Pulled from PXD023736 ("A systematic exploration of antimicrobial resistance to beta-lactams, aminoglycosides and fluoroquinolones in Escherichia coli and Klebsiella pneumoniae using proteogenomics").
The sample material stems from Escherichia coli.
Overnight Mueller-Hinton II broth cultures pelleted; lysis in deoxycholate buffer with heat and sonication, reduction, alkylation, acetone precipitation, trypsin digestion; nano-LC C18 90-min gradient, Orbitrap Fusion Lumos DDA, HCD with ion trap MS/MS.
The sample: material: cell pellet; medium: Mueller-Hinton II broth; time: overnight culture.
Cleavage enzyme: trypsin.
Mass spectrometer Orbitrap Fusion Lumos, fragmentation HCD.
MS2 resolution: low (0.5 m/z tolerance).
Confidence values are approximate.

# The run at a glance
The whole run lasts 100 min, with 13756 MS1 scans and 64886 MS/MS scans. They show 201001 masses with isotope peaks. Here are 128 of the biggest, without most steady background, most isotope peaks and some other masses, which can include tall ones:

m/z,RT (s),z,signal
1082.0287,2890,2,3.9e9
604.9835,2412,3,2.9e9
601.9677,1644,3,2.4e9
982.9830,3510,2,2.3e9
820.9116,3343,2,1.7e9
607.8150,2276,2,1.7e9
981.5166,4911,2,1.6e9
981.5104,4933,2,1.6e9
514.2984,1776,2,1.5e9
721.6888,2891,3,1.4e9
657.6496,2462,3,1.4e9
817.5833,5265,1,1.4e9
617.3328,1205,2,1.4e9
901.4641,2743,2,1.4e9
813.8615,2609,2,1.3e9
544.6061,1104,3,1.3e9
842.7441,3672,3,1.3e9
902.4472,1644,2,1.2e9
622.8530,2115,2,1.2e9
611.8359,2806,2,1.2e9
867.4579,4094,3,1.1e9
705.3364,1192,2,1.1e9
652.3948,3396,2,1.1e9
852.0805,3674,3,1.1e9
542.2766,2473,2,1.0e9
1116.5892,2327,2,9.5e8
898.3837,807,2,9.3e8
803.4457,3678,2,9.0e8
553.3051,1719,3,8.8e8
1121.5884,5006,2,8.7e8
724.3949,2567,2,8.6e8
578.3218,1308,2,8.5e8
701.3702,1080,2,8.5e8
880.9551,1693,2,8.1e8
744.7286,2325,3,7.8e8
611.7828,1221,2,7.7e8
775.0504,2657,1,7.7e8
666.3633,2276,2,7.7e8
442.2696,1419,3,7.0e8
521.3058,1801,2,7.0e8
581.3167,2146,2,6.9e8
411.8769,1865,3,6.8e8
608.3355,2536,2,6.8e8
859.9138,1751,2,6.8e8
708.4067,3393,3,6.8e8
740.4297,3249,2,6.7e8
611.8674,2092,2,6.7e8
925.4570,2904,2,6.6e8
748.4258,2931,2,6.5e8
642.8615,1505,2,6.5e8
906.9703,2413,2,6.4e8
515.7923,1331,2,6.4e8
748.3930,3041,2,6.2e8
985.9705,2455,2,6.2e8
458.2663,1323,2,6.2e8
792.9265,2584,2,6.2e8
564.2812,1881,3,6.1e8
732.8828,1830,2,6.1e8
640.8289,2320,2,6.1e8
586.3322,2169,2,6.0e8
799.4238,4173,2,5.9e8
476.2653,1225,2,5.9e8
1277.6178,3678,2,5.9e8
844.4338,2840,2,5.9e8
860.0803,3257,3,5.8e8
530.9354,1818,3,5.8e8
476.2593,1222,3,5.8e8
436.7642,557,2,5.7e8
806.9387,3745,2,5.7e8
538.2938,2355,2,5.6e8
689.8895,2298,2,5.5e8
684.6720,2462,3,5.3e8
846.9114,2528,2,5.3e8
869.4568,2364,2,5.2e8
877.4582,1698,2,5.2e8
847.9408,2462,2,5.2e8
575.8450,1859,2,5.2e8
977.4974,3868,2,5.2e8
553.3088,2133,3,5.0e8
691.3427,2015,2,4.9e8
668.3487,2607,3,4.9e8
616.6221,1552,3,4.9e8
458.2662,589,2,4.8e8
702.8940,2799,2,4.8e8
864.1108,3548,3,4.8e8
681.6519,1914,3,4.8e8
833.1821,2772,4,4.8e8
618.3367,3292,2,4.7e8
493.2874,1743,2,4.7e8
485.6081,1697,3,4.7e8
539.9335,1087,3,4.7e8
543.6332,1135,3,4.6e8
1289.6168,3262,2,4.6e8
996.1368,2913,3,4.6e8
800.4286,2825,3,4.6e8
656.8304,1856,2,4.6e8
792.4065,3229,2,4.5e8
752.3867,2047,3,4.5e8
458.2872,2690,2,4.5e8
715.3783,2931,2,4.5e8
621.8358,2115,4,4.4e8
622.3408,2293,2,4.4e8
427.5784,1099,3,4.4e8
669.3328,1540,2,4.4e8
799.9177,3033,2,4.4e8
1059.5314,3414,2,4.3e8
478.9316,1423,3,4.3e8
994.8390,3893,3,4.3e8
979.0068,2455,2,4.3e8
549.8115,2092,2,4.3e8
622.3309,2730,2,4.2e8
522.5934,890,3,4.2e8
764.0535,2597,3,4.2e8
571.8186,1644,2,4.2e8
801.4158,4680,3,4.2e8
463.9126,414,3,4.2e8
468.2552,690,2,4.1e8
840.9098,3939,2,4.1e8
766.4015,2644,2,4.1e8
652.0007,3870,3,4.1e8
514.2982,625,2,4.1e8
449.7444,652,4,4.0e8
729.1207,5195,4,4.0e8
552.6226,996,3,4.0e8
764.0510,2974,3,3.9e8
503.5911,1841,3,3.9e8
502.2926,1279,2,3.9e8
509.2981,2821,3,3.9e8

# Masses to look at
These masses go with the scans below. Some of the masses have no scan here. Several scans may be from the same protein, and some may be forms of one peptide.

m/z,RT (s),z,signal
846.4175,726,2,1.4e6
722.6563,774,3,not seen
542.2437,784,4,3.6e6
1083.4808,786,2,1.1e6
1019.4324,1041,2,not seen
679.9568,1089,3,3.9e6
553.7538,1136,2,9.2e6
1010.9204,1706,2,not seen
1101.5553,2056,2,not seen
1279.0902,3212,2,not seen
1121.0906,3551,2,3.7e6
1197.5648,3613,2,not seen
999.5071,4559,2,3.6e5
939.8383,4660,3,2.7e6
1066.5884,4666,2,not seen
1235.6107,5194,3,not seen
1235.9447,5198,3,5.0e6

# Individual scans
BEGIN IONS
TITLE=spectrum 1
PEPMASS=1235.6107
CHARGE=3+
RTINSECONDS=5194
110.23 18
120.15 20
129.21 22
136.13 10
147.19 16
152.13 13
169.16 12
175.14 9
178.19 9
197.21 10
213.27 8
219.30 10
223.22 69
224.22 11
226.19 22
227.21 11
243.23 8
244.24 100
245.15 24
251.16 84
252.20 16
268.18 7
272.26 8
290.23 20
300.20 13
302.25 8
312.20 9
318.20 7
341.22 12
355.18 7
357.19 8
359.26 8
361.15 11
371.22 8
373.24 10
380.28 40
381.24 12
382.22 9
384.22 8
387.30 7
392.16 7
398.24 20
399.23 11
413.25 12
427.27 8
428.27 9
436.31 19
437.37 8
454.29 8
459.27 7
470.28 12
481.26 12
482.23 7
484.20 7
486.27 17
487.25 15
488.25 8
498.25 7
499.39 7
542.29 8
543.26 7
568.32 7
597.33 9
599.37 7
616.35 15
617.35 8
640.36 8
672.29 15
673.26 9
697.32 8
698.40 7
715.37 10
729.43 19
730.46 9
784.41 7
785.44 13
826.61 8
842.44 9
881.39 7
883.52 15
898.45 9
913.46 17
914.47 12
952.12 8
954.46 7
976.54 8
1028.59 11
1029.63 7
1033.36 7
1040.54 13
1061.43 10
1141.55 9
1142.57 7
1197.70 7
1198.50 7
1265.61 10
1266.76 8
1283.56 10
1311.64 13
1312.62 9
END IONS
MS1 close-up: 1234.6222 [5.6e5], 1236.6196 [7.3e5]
Putative peptide: HLFTSESVSEGHPDKIADQISDAVLDAILEQDPK (99%)
Labelled peaks:
- y2, 244.24
- b2, 251.16
- a2, 223.22
- b3-H2O, 380.28
- y2-H2O, 226.19
- immonium F, 120.15
- b3, 398.24
- y6, 729.43
- y8, 913.46
- y1, 147.19
- y4, 487.25
- y5, 616.35
- b12, 1311.64
- y3-H2O, 341.22
- y8 M+1, 914.47
- b4-H2O, 481.26
- b3-H2O M+1, 381.24
- y4-NH3, 470.28
- y9, 1028.59
- b6, 715.37
- b12 M+1, 1312.62
- y7, 842.44
- y10, 1141.55
- y6 M+1, 730.46
- b15++, 826.61
- y3, 359.26
- b6-H2O, 697.32
- y5 M+1, 617.35
- b5-H2O, 568.32
- y5-NH3, 599.37
- y9 M+1, 1029.63
- b7-H2O, 784.41
- y10 M+1, 1142.57

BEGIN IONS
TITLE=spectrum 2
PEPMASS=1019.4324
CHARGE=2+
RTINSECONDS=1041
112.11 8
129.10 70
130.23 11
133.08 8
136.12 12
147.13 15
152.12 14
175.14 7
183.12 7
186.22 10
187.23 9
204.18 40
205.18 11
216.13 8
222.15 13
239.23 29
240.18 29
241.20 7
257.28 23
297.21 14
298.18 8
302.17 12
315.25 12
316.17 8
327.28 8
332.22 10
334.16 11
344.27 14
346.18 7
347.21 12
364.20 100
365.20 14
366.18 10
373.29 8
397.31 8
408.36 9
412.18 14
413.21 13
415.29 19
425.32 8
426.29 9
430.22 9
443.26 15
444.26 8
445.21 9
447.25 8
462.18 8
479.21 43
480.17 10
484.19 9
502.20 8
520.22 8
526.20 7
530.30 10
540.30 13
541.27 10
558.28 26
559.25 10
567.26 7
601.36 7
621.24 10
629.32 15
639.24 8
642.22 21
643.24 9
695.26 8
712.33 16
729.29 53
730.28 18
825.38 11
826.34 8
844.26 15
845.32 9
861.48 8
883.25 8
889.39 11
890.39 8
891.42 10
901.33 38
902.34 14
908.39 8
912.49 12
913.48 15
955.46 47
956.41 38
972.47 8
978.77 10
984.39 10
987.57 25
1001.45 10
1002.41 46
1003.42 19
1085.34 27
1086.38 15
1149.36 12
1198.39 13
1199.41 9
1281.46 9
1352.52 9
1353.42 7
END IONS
Putative peptide: KQSVDAM[Oxidation]LM[Oxidation]TGDSYDC[Carbamidomethyl]GK (99%)
Labelled peaks:
- y3, 364.20
- y1-H2O, 129.10
- y6, 729.29
- y17++, 955.46
- y9, 1002.41
- y4, 479.21
- y2, 204.18
- y8, 901.33
- b2-NH3, 240.18
- b2-H2O, 239.23
- b5, 558.28
- b2, 257.28
- y5, 642.22
- y9 M+1, 1003.42
- a4, 415.29
- y6 M+1, 730.28
- b4, 443.26
- y1, 147.13
- b6, 629.32
- y7, 844.26
- y3 M+1, 365.20
- b3, 344.27
- y8 M+1, 902.34
- b5-H2O, 540.30
- y10, 1149.36
- immonium Y, 136.12
- b8, 889.39
- b5 M+1, 559.25
- y2-H2O, 186.22
- y4 M+1, 480.17
- y16++, 891.42
- y9-H2O, 984.39
- a5, 530.30
- b4-NH3, 426.29
- y5 M+1, 643.24
- y7 M+1, 845.32
- a8, 861.48
- b4-H2O, 425.32
- b8 M+1, 890.39
- b3-NH3, 327.28
- y4-NH3, 462.18
- y3-H2O, 346.18
- a6, 601.36

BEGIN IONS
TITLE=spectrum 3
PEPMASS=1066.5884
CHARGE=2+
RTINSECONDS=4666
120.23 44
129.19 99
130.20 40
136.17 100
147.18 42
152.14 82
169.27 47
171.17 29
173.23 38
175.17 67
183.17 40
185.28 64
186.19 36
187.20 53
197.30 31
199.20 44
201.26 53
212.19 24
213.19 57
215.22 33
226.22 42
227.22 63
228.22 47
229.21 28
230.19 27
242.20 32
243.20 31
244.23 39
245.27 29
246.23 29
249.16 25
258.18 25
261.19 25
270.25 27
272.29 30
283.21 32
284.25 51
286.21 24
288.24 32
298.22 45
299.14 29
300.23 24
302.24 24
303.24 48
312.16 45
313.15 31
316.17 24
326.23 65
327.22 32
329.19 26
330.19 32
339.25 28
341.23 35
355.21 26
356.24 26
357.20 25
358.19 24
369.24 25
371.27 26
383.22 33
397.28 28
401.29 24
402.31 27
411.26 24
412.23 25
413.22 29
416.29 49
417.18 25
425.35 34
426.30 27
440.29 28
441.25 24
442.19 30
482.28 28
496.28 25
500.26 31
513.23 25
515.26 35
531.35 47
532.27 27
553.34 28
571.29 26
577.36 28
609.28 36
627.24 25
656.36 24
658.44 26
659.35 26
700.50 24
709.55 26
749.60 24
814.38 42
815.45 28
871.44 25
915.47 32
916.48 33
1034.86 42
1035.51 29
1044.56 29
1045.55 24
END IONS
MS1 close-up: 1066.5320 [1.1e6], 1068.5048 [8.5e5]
Putative peptide: RVGETLM[Oxidation]IGDEVTVTVLGVK (99%)
Labelled peaks:
- a1, 129.19
- y4, 416.29
- y3, 303.24
- y1, 147.18
- y5, 515.26
- b8, 916.48
- y9, 915.47
- b4, 442.19
- y10, 1044.56
- b6, 656.36
- y3-NH3, 286.21
- y10 M+1, 1045.55

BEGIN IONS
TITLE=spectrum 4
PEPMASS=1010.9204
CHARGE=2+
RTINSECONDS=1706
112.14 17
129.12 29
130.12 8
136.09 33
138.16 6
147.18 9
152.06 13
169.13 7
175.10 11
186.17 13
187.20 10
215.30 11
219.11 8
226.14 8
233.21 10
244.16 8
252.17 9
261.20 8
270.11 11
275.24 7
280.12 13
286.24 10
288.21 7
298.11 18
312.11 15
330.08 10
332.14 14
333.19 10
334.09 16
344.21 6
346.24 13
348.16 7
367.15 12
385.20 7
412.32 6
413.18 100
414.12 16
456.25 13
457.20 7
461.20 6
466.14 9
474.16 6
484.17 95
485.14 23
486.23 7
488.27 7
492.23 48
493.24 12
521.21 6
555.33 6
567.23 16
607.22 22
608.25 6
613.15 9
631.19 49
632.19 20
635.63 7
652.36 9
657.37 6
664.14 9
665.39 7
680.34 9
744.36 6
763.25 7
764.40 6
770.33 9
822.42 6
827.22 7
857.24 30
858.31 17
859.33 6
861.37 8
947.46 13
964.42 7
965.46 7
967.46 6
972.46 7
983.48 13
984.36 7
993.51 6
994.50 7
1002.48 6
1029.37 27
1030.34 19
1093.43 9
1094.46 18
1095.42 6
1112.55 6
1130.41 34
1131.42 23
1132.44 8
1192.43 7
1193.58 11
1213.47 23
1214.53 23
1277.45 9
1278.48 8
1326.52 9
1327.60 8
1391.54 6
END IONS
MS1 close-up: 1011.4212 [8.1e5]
Putative peptide: [Gln->pyro-Glu]-QSVDAM[Oxidation]LM[Oxidation]TGDSYDC[Carbamidomethyl]GKK (99%)
Labelled peaks:
- b4, 413.18
- b5, 484.17
- b6, 631.19
- y4, 492.23
- y10, 1130.41
- immonium Y, 136.09
- y7, 857.24
- y9, 1029.37
- b5 M+1, 485.14
- y10 M+1, 1131.42
- y5, 607.22
- b6 M+1, 632.19
- y9 M+1, 1030.34
- b3, 298.11
- y7 M+1, 858.31
- b4 M+1, 414.12
- y3, 332.14
- b3-H2O, 280.12
- a5, 456.25
- y4 M+1, 493.24
- a3, 270.11
- y11, 1277.45
- b6-H2O, 613.15
- y1, 147.18
- y6, 770.33
- b5-H2O, 466.14
- y11 M+1, 1278.48
- a4, 385.20
- y8, 972.46
- y2, 275.24
- a9, 964.42
- y4-H2O, 474.16
- b7, 744.36
- y5 M+1, 608.25
- y10-H2O, 1112.55

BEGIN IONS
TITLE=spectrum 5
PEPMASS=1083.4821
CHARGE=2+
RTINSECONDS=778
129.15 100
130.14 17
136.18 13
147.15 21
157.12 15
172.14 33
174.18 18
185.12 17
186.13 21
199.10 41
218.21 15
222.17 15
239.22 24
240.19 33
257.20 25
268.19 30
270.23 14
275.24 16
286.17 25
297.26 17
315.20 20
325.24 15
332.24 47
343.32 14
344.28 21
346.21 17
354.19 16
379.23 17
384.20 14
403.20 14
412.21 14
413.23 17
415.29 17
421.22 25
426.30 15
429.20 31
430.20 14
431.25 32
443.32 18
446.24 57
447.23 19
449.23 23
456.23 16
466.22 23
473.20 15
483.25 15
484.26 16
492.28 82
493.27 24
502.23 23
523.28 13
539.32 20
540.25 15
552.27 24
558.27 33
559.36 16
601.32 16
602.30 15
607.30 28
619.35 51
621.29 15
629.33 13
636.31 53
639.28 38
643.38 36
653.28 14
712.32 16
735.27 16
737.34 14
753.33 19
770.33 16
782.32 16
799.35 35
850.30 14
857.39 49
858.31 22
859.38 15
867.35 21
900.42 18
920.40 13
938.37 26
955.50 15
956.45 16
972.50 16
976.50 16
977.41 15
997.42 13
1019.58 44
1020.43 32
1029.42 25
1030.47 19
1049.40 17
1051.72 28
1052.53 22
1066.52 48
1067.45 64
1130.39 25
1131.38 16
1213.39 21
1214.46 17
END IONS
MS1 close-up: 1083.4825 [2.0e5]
Against scan 2, this peptide measures about 128.10 Da heavier. Recurring here: that scan's b2, b3, b4, b5, b6 and y1. Shifted by that mass: that scan's y2 to 332.24 (y3 here), y3 to 492.28 (y4 here), y4 to 607.30 (y5 here), y5 to 770.33 (y6 here), y6 to 857.39 (y7 here).
Putative peptide: KQSVDAM[Oxidation]LM[Oxidation]TGDSYDC[Carbamidomethyl]GKK (99%)
Labelled peaks:
- y1-H2O, 129.15
- y4, 492.28
- y7, 857.39
- y3, 332.24
- y18++, 1019.58
- y11++, 639.28
- b2-NH3, 240.19
- b5, 558.27
- y5, 607.30
- y10, 1130.39
- y9, 1029.42
- b2, 257.20
- y4 M+1, 493.27
- b2-H2O, 239.22
- y7 M+1, 858.31
- y1, 147.15
- b3, 344.28
- y3-NH3, 315.20
- y9 M+1, 1030.47
- y6-NH3, 753.33
- b4, 443.32
- a4, 415.29
- a6, 601.32
- y6, 770.33
- y8, 972.50
- y2, 275.24
- y10 M+1, 1131.38
- b4-NH3, 426.30
- immonium Y, 136.18
- b6, 629.33

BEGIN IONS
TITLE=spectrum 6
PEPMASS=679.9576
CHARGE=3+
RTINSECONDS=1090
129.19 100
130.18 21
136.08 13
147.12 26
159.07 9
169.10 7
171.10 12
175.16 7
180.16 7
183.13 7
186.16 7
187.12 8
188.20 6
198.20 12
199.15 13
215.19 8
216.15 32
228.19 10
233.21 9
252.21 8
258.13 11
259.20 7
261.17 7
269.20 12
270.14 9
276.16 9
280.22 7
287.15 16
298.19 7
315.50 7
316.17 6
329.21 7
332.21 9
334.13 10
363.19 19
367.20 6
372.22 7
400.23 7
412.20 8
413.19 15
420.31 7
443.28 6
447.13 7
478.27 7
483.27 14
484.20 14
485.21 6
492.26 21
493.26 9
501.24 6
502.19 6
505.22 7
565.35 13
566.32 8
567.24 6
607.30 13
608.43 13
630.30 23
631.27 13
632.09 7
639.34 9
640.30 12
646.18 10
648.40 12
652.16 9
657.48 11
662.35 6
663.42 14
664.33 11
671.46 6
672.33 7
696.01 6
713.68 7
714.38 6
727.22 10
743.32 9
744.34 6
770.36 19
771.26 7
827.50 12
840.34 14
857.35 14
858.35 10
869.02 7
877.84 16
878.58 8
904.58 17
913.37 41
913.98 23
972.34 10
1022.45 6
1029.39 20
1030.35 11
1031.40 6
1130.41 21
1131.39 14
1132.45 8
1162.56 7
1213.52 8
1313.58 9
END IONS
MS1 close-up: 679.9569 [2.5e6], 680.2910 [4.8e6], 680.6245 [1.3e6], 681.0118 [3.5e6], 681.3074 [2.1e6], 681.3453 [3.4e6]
Relative to scan 4, the neutral mass is about 17.02 Da heavier. Shared peaks include that scan's y3, y4, y5, y6, y7, y8, y9 and y10. Shifted by that mass: scan 4's b5 to 501.24, b6 to 648.40.
Putative peptide: QSVDAM[Oxidation]LM[Oxidation]TGDSYDC[Carbamidomethyl]GKK (99%)
Labelled peaks:
- y1-H2O, 129.19
- b2, 216.15
- y1, 147.12
- b6-H2O or y11-H2O++, 630.30
- y4, 492.26
- y10, 1130.41
- y9, 1029.39
- y6, 770.36
- a3, 287.15
- b4-NH3, 413.19
- y10 M+1, 1131.39
- y7-NH3, 840.34
- b5-NH3, 484.20
- y7, 857.35
- b5-H2O, 483.27
- immonium Y, 136.08
- y5, 607.30
- b6, 648.40
- y9 M+1, 1030.35
- y8, 972.34
- y7 M+1, 858.35
- y4 M+1, 493.26
- b7-H2O, 743.32
- y3, 332.21
- y11++, 639.34
- b4-H2O, 412.20
- b3-NH3, 298.19
- y6 M+1, 771.26
- b9++, 505.22
- b5, 501.24
- y12++, 696.01
- b5-NH3 M+1, 485.21

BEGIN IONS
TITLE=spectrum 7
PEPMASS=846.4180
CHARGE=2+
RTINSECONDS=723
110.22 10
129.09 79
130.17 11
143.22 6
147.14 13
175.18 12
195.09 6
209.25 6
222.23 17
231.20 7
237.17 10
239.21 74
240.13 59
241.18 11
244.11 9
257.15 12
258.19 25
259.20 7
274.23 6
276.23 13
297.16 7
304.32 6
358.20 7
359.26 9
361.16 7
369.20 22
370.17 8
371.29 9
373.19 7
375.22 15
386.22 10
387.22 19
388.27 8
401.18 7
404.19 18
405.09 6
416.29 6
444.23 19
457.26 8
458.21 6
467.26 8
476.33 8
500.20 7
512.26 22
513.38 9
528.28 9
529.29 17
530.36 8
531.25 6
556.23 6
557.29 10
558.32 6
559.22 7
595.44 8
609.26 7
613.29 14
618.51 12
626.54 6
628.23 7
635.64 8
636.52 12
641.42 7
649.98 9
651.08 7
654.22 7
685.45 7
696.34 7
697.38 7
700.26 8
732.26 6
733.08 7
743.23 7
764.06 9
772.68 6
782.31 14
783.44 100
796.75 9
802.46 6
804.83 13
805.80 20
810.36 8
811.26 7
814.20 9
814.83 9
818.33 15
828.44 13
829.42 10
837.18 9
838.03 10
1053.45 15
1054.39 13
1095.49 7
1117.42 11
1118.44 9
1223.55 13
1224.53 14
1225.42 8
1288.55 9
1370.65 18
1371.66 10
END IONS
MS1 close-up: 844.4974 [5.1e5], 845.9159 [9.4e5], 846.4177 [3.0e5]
Putative peptide: none found

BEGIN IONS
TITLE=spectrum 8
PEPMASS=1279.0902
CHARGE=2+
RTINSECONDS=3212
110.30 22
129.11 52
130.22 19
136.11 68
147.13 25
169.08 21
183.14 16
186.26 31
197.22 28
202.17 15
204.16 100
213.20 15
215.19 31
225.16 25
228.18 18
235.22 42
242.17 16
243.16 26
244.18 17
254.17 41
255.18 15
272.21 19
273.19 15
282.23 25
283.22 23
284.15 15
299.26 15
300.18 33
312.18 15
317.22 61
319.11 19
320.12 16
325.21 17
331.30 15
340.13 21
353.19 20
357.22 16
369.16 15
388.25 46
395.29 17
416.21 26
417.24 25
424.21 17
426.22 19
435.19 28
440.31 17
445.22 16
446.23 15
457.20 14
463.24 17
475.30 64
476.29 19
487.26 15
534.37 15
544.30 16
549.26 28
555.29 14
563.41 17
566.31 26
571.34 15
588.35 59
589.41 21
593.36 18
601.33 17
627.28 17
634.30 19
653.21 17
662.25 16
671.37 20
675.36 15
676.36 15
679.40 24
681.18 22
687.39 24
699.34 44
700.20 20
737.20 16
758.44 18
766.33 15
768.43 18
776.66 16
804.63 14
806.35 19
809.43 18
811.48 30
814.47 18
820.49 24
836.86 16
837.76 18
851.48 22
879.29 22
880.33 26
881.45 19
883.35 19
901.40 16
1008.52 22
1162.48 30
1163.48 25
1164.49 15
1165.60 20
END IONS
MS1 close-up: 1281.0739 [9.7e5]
Putative peptide: EIGYVHSDM[Oxidation]GFDANSC[Carbamidomethyl]AVLSAIGK (99%)
Labelled peaks:
- y2, 204.16
- immonium Y, 136.11
- y5, 475.30
- y3, 317.22
- y6, 588.35
- y1-H2O, 129.11
- y4, 388.25
- b6, 699.34
- b3, 300.18
- a2, 215.19
- a4, 435.19
- b2, 243.16
- b3-H2O, 282.23
- b2-H2O, 225.16
- y1, 147.13
- y7, 687.39
- y6 M+1, 589.41
- a6, 671.37
- b6 M+1, 700.20
- a3, 272.21
- y5 M+1, 476.29
- b8-H2O, 883.35
- y8, 758.44
- b4, 463.24
- b4-H2O, 445.22
- b5-H2O, 544.30
- b8, 901.40
- y6-NH3, 571.34
- y3-H2O, 299.26

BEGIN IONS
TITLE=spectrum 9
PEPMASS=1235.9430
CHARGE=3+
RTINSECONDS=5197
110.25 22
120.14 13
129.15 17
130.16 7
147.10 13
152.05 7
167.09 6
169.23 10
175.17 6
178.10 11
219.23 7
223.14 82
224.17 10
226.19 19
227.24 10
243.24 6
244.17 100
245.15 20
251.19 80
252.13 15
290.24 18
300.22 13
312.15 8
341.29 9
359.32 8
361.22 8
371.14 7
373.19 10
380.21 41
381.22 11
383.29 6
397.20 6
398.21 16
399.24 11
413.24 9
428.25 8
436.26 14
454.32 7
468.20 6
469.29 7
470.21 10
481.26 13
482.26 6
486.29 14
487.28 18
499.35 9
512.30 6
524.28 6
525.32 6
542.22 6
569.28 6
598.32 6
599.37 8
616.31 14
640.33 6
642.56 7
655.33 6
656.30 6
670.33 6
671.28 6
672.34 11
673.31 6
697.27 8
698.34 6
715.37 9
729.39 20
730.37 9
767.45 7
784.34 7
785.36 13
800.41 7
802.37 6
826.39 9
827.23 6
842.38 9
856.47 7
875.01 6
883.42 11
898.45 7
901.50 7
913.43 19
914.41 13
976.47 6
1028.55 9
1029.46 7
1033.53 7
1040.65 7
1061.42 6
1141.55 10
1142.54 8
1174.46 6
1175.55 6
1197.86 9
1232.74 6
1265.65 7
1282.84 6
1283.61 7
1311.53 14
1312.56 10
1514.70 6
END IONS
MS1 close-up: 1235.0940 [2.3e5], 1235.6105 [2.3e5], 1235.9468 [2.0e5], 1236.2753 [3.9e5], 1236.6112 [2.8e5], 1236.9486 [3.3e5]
Putative peptide: none found

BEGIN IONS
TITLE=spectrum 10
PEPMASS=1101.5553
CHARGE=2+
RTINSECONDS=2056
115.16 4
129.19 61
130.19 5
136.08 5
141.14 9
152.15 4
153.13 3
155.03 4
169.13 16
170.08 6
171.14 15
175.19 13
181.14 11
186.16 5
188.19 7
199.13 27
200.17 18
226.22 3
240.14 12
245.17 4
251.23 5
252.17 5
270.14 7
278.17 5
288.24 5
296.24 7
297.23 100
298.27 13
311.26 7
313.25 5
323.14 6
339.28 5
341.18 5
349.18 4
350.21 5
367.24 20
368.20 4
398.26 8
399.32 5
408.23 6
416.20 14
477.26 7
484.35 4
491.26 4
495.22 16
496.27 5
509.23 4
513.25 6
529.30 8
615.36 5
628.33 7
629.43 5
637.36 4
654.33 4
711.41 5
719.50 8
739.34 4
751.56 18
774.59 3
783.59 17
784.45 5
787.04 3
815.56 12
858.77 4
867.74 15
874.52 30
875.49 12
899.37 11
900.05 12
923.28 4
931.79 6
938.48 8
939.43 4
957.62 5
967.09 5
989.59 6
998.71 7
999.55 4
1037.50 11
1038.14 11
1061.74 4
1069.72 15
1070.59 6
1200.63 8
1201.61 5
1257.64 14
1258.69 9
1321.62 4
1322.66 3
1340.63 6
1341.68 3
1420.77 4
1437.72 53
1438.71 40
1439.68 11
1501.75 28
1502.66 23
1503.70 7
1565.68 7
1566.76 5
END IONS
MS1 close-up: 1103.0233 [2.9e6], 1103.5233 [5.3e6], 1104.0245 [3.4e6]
Putative peptide: AAPTPAKPM[Oxidation]GPNDYM[Oxidation]VIGLAR (90%)
Labelled peaks:
- y14++, 783.59
- y4, 416.20
- y1, 175.19
- b3, 240.14
- y8 or b10, 938.48
- y5, 529.30
- y4-H2O, 398.26
- y14, 1565.68
- y6, 628.33
- b4-H2O, 323.14
- y14 M+1, 1566.76
- immonium Y, 136.08
- a4, 313.25
- b6, 509.23
- b6-H2O, 491.26
- y12, 1321.62
- a2, 115.16
- b7, 637.36
- y12 M+1, 1322.66

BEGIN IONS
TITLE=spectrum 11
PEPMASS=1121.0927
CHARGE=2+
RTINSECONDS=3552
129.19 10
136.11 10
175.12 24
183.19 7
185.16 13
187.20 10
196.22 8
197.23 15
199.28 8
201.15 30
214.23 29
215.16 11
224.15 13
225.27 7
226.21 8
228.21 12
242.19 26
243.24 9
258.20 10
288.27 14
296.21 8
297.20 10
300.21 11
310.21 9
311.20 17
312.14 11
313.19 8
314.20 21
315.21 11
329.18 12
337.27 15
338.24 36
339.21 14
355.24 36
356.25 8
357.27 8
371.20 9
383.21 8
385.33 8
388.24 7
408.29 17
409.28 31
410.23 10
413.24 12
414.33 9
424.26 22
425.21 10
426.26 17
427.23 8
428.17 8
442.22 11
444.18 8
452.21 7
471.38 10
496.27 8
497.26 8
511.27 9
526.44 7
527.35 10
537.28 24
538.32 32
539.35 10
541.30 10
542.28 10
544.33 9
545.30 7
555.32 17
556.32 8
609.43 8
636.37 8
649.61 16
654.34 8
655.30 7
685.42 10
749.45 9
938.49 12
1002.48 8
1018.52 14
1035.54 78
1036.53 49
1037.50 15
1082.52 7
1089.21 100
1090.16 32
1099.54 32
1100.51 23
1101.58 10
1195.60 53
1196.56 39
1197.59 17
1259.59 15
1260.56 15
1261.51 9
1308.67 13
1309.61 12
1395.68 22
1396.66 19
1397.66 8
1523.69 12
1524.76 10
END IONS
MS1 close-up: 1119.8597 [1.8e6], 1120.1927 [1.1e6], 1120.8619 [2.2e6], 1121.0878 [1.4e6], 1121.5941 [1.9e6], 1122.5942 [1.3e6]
Putative peptide: QLLAEVQSIC[Carbamidomethyl]PPGVTIM[Oxidation]NVR (99%)
Labelled peaks:
- b3-NH3, 338.24
- b3, 355.24
- b5-NH3, 538.32
- y10, 1099.54
- b4-NH3, 409.28
- a2, 214.23
- b2, 242.19
- b5-H2O, 537.28
- y1, 175.12
- y10 M+1, 1100.51
- b4-H2O, 408.29
- b4, 426.26
- b5, 555.32
- b3-H2O, 337.27
- y11, 1259.59
- a12, 1308.67
- b2-H2O, 224.15
- b4-NH3 M+1, 410.23
- a5, 527.35
- b5-NH3 M+1, 539.35
- y3-NH3, 371.20
- y6, 749.45
- y9, 1002.48
- b5 M+1, 556.32
- b6, 654.34
- b6-H2O, 636.37
- b3 M+1, 356.25
- y3, 388.24
- y10-NH3, 1082.52

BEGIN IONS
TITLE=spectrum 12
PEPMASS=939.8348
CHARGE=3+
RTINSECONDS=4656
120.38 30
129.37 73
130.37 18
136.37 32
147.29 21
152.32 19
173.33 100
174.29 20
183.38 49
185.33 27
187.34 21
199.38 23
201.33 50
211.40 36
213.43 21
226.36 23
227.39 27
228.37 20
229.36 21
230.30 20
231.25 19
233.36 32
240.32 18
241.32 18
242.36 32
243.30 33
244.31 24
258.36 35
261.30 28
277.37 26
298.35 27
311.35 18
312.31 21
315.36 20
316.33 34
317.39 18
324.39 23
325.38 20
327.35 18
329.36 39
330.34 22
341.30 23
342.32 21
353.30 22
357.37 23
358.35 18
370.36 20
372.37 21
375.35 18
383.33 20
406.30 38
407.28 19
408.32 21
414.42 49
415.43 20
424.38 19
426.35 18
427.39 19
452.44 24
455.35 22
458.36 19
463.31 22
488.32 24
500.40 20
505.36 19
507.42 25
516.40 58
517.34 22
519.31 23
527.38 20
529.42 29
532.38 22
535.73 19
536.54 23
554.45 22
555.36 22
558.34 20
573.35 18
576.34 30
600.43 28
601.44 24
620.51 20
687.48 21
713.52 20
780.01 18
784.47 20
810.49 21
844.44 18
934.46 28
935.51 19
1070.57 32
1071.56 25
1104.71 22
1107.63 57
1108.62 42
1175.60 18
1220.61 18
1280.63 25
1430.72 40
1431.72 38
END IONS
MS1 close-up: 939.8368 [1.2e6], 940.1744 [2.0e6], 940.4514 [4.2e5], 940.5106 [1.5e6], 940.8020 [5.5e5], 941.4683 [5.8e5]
Putative peptide: SLQEAVM[Oxidation]EEIIKPILPAEW[Trp->Kynurenin]LTSATK (85%)
Labelled peaks:
- a2, 173.33
- y10, 1107.63
- b2, 201.33
- y10 M+1, 1108.62
- y13, 1430.72
- b3, 329.36
- y13 M+1, 1431.72
- y4, 406.30
- b5, 529.42
- y5, 507.42
- y10++, 554.45
- y1, 147.29
- b3-NH3, 312.31
- y7, 810.49
- y15+++, 558.34
- y6, 620.51
- b4, 458.36
- y11, 1220.61
- y14++, 780.01

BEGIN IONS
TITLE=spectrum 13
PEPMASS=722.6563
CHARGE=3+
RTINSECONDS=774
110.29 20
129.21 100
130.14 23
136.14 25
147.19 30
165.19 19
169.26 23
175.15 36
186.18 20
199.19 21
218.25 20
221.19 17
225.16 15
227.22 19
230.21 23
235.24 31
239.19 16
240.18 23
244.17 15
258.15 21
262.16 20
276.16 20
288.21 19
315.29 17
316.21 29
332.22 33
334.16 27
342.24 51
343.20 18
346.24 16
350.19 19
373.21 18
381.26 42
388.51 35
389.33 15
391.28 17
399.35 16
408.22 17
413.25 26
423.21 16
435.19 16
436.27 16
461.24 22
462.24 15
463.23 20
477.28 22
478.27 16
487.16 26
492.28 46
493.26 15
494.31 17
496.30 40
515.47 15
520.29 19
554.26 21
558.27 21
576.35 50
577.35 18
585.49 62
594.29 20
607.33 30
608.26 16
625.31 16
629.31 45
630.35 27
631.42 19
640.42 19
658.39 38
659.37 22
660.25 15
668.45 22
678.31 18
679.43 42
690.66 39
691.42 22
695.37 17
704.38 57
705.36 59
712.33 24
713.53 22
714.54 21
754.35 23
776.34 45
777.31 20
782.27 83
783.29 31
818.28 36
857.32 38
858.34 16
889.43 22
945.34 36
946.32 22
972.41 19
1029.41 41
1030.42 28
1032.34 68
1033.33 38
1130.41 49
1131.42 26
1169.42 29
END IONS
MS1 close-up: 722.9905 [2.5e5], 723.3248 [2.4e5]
The same neutral mass as scan 5, in a different charge state and at about the same time. Recurring here: scan 5's y1, y3, y4, y5, y7, y8, y9 and y10.
Putative peptide: KQSVDAM[Oxidation]LM[Oxidation]TGDSYDC[Carbamidomethyl]GKK (99%)
Labelled peaks:
- b2++, 129.21
- y10, 1130.41
- y4, 492.28
- b7, 776.34
- b6, 629.31
- y9, 1029.41
- y7, 857.32
- y3, 332.22
- y1, 147.19
- y5, 607.33
- a3, 316.21
- y9 M+1, 1030.42
- y10 M+1, 1131.42
- immonium Y, 136.14
- b8, 889.43
- b5, 558.27
- y2-NH3, 258.15
- b7 M+1, 777.31
- y8, 972.41
- b6++, 315.29
- y7 M+1, 858.34
- y9++, 515.47
- y4 M+1, 493.26

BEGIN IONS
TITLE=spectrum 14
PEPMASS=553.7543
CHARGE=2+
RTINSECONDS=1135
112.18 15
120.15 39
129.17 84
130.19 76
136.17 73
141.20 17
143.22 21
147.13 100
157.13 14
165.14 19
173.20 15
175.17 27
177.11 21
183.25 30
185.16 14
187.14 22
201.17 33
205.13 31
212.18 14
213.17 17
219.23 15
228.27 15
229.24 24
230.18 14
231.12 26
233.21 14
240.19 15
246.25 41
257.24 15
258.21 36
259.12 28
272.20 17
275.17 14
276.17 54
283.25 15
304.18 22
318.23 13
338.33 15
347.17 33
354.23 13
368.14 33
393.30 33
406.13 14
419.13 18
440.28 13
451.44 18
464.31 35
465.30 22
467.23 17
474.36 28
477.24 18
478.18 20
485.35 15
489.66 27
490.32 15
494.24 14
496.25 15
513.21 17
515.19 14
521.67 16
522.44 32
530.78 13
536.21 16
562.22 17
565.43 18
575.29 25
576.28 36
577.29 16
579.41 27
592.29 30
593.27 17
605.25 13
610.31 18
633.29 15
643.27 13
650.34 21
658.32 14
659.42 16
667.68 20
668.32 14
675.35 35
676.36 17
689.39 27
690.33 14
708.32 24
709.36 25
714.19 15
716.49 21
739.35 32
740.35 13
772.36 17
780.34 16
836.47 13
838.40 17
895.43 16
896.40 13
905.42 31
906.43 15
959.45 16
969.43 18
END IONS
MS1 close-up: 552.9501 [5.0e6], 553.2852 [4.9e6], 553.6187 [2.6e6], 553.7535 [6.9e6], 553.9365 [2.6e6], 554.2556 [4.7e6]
Putative peptide: M[Oxidation]GYM[Oxidation]QAFVK (99%)
Labelled peaks:
- y1, 147.13
- y1-H2O, 129.17
- immonium Y, 136.17
- y2, 246.25
- y4, 464.31
- y3, 393.30
- b3, 368.14
- y6, 739.35
- b2, 205.13
- y5, 592.29
- y5-NH3, 575.29
- b2-H2O, 187.14
- a2, 177.11
- y8, 959.45
- b6, 714.19
- b4, 515.19
- b5, 643.27
- y6 M+1, 740.35

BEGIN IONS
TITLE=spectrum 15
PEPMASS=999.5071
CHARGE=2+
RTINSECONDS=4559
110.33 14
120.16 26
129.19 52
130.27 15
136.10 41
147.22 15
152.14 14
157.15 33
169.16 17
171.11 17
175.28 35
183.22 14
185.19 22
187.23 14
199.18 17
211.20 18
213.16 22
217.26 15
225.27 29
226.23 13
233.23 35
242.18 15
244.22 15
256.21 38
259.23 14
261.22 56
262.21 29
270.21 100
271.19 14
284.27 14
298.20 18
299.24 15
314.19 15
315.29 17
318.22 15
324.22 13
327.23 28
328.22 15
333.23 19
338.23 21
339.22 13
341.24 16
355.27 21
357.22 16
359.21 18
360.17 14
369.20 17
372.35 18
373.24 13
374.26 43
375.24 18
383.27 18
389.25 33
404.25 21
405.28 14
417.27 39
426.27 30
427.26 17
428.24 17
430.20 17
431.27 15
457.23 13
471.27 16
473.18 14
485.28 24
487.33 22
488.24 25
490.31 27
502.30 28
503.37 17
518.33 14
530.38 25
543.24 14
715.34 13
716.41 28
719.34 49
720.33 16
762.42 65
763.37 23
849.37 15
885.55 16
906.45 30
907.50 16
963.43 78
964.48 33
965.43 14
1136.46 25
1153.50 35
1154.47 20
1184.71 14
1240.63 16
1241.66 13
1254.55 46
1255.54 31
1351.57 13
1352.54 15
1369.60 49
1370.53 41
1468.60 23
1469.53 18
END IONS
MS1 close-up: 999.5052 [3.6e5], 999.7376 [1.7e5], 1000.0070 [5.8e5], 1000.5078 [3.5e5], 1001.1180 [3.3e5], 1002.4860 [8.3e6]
Putative peptide: GVLFLVDTW[Trp->Kynurenin]GGSPFNAASR (90%)
Labelled peaks:
- b3, 270.21
- y10, 963.43
- y7, 762.42
- a2, 129.19
- y13, 1369.60
- y12, 1254.55
- y13 M+1, 1370.53
- b4, 417.27
- y1, 175.28
- y11, 1153.50
- b2, 157.15
- y10 M+1, 964.48
- a4, 389.25
- y12 M+1, 1255.54
- y9, 906.45
- y2, 262.21
- a5, 502.30
- a7, 716.41
- immonium F, 120.16
- b5, 530.38
- y14, 1468.60
- y7 M+1, 763.37
- y4, 404.25
- y11 M+1, 1154.47
- y3, 333.23
- y14 M+1, 1469.53
- y9 M+1, 907.50
- a3, 242.18
- y8, 849.37
- y5, 518.33
- y13-H2O, 1351.57

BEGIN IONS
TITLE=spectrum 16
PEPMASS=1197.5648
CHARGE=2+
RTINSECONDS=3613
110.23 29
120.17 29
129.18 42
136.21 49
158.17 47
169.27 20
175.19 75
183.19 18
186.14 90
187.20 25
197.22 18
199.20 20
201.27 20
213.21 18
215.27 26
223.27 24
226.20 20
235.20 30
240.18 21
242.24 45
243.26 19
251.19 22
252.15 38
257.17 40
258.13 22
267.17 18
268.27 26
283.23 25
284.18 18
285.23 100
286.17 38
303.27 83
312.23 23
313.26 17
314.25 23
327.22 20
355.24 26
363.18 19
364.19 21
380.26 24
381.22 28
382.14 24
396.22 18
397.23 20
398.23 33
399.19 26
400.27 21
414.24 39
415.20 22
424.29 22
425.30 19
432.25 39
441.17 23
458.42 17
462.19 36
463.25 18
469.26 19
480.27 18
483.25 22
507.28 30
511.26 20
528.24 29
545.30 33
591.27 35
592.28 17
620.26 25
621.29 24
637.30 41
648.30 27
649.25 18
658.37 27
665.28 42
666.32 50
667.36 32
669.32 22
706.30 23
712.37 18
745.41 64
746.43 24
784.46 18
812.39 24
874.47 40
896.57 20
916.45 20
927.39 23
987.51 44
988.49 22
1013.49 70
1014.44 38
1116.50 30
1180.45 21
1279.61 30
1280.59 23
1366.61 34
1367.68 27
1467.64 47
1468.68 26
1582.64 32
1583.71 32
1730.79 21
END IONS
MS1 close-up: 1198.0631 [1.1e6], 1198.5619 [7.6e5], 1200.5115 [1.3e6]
Putative peptide: NAVENHFDTSYELESLLEQR (99%)
Labelled peaks:
- b3 or y2-H2O, 285.23
- b2, 186.14
- y2, 303.27
- y1, 175.19
- y6, 745.41
- immonium Y, 136.21
- a2, 158.17
- y12, 1467.64
- y8, 987.51
- b6, 665.28
- a6, 637.30
- y7, 874.47
- a3, 257.17
- y3, 432.25
- b4, 414.24
- y11, 1366.61
- y4, 545.30
- y13, 1582.64
- y13 M+1, 1583.71
- y10, 1279.61
- y9, 1116.50
- immonium F, 120.17
- b5, 528.24
- immonium H, 110.23
- y11 M+1, 1367.68
- b6-NH3, 648.30
- y5, 658.37
- y12 M+1, 1468.68
- y6 M+1, 746.43
- b7, 812.39
- y10 M+1, 1280.59
- b8, 927.39
- y8 M+1, 988.49
- b5-NH3, 511.26
- b4-NH3, 397.23
- b3-H2O, 267.17
- a7, 784.46
- b4-H2O, 396.22

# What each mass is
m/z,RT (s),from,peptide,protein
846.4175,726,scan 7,unknown,-
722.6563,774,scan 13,KQSVDAM[Oxidation]LM[Oxidation]TGDSYDC[Carbamidomethyl]GKK,galF
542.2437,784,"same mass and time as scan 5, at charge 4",KQSVDAM[Oxidation]LM[Oxidation]TGDSYDC[Carbamidomethyl]GKK,galF
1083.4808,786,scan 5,KQSVDAM[Oxidation]LM[Oxidation]TGDSYDC[Carbamidomethyl]GKK,galF
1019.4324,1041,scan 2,KQSVDAM[Oxidation]LM[Oxidation]TGDSYDC[Carbamidomethyl]GK,galF
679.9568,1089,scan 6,QSVDAM[Oxidation]LM[Oxidation]TGDSYDC[Carbamidomethyl]GKK,galF
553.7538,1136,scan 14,M[Oxidation]GYM[Oxidation]QAFVK,galF
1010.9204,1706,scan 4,[Gln->pyro-Glu]-QSVDAM[Oxidation]LM[Oxidation]TGDSYDC[Carbamidomethyl]GKK,galF
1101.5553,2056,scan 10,AAPTPAKPM[Oxidation]GPNDYM[Oxidation]VIGLAR,manX
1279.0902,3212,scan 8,EIGYVHSDM[Oxidation]GFDANSC[Carbamidomethyl]AVLSAIGK,metK
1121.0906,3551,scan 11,QLLAEVQSIC[Carbamidomethyl]PPGVTIM[Oxidation]NVR,galF
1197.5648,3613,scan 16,NAVENHFDTSYELESLLEQR,galF
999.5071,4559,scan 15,GVLFLVDTW[Trp->Kynurenin]GGSPFNAASR,manX
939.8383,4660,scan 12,SLQEAVM[Oxidation]EEIIKPILPAEW[Trp->Kynurenin]LTSATK,metK
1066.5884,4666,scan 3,RVGETLM[Oxidation]IGDEVTVTVLGVK,csrA
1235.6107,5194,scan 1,HLFTSESVSEGHPDKIADQISDAVLDAILEQDPK,metK
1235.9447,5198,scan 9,unknown,-

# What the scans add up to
- Scans 1, 8 and 12: 3 peptides of S-adenosylmethionine synthase (metK, P0A819). These scans cover residues 4-37, 75-98 and 198-222 of its 384 residues.
- Scans 2, 4, 5, 6, 11, 13, 14 and 16: 6 peptides of UTP--glucose-1-phosphate uridylyltransferase (galF, P0AAB7). These scans cover residues 61-80, 84-103 and 248-275 of its 297 residues.
- Scans 10 and 15: 2 peptides of PTS system mannose-specific EIIAB component (manX, P69799). These scans cover residues 61-79 and 148-168 of its 323 residues.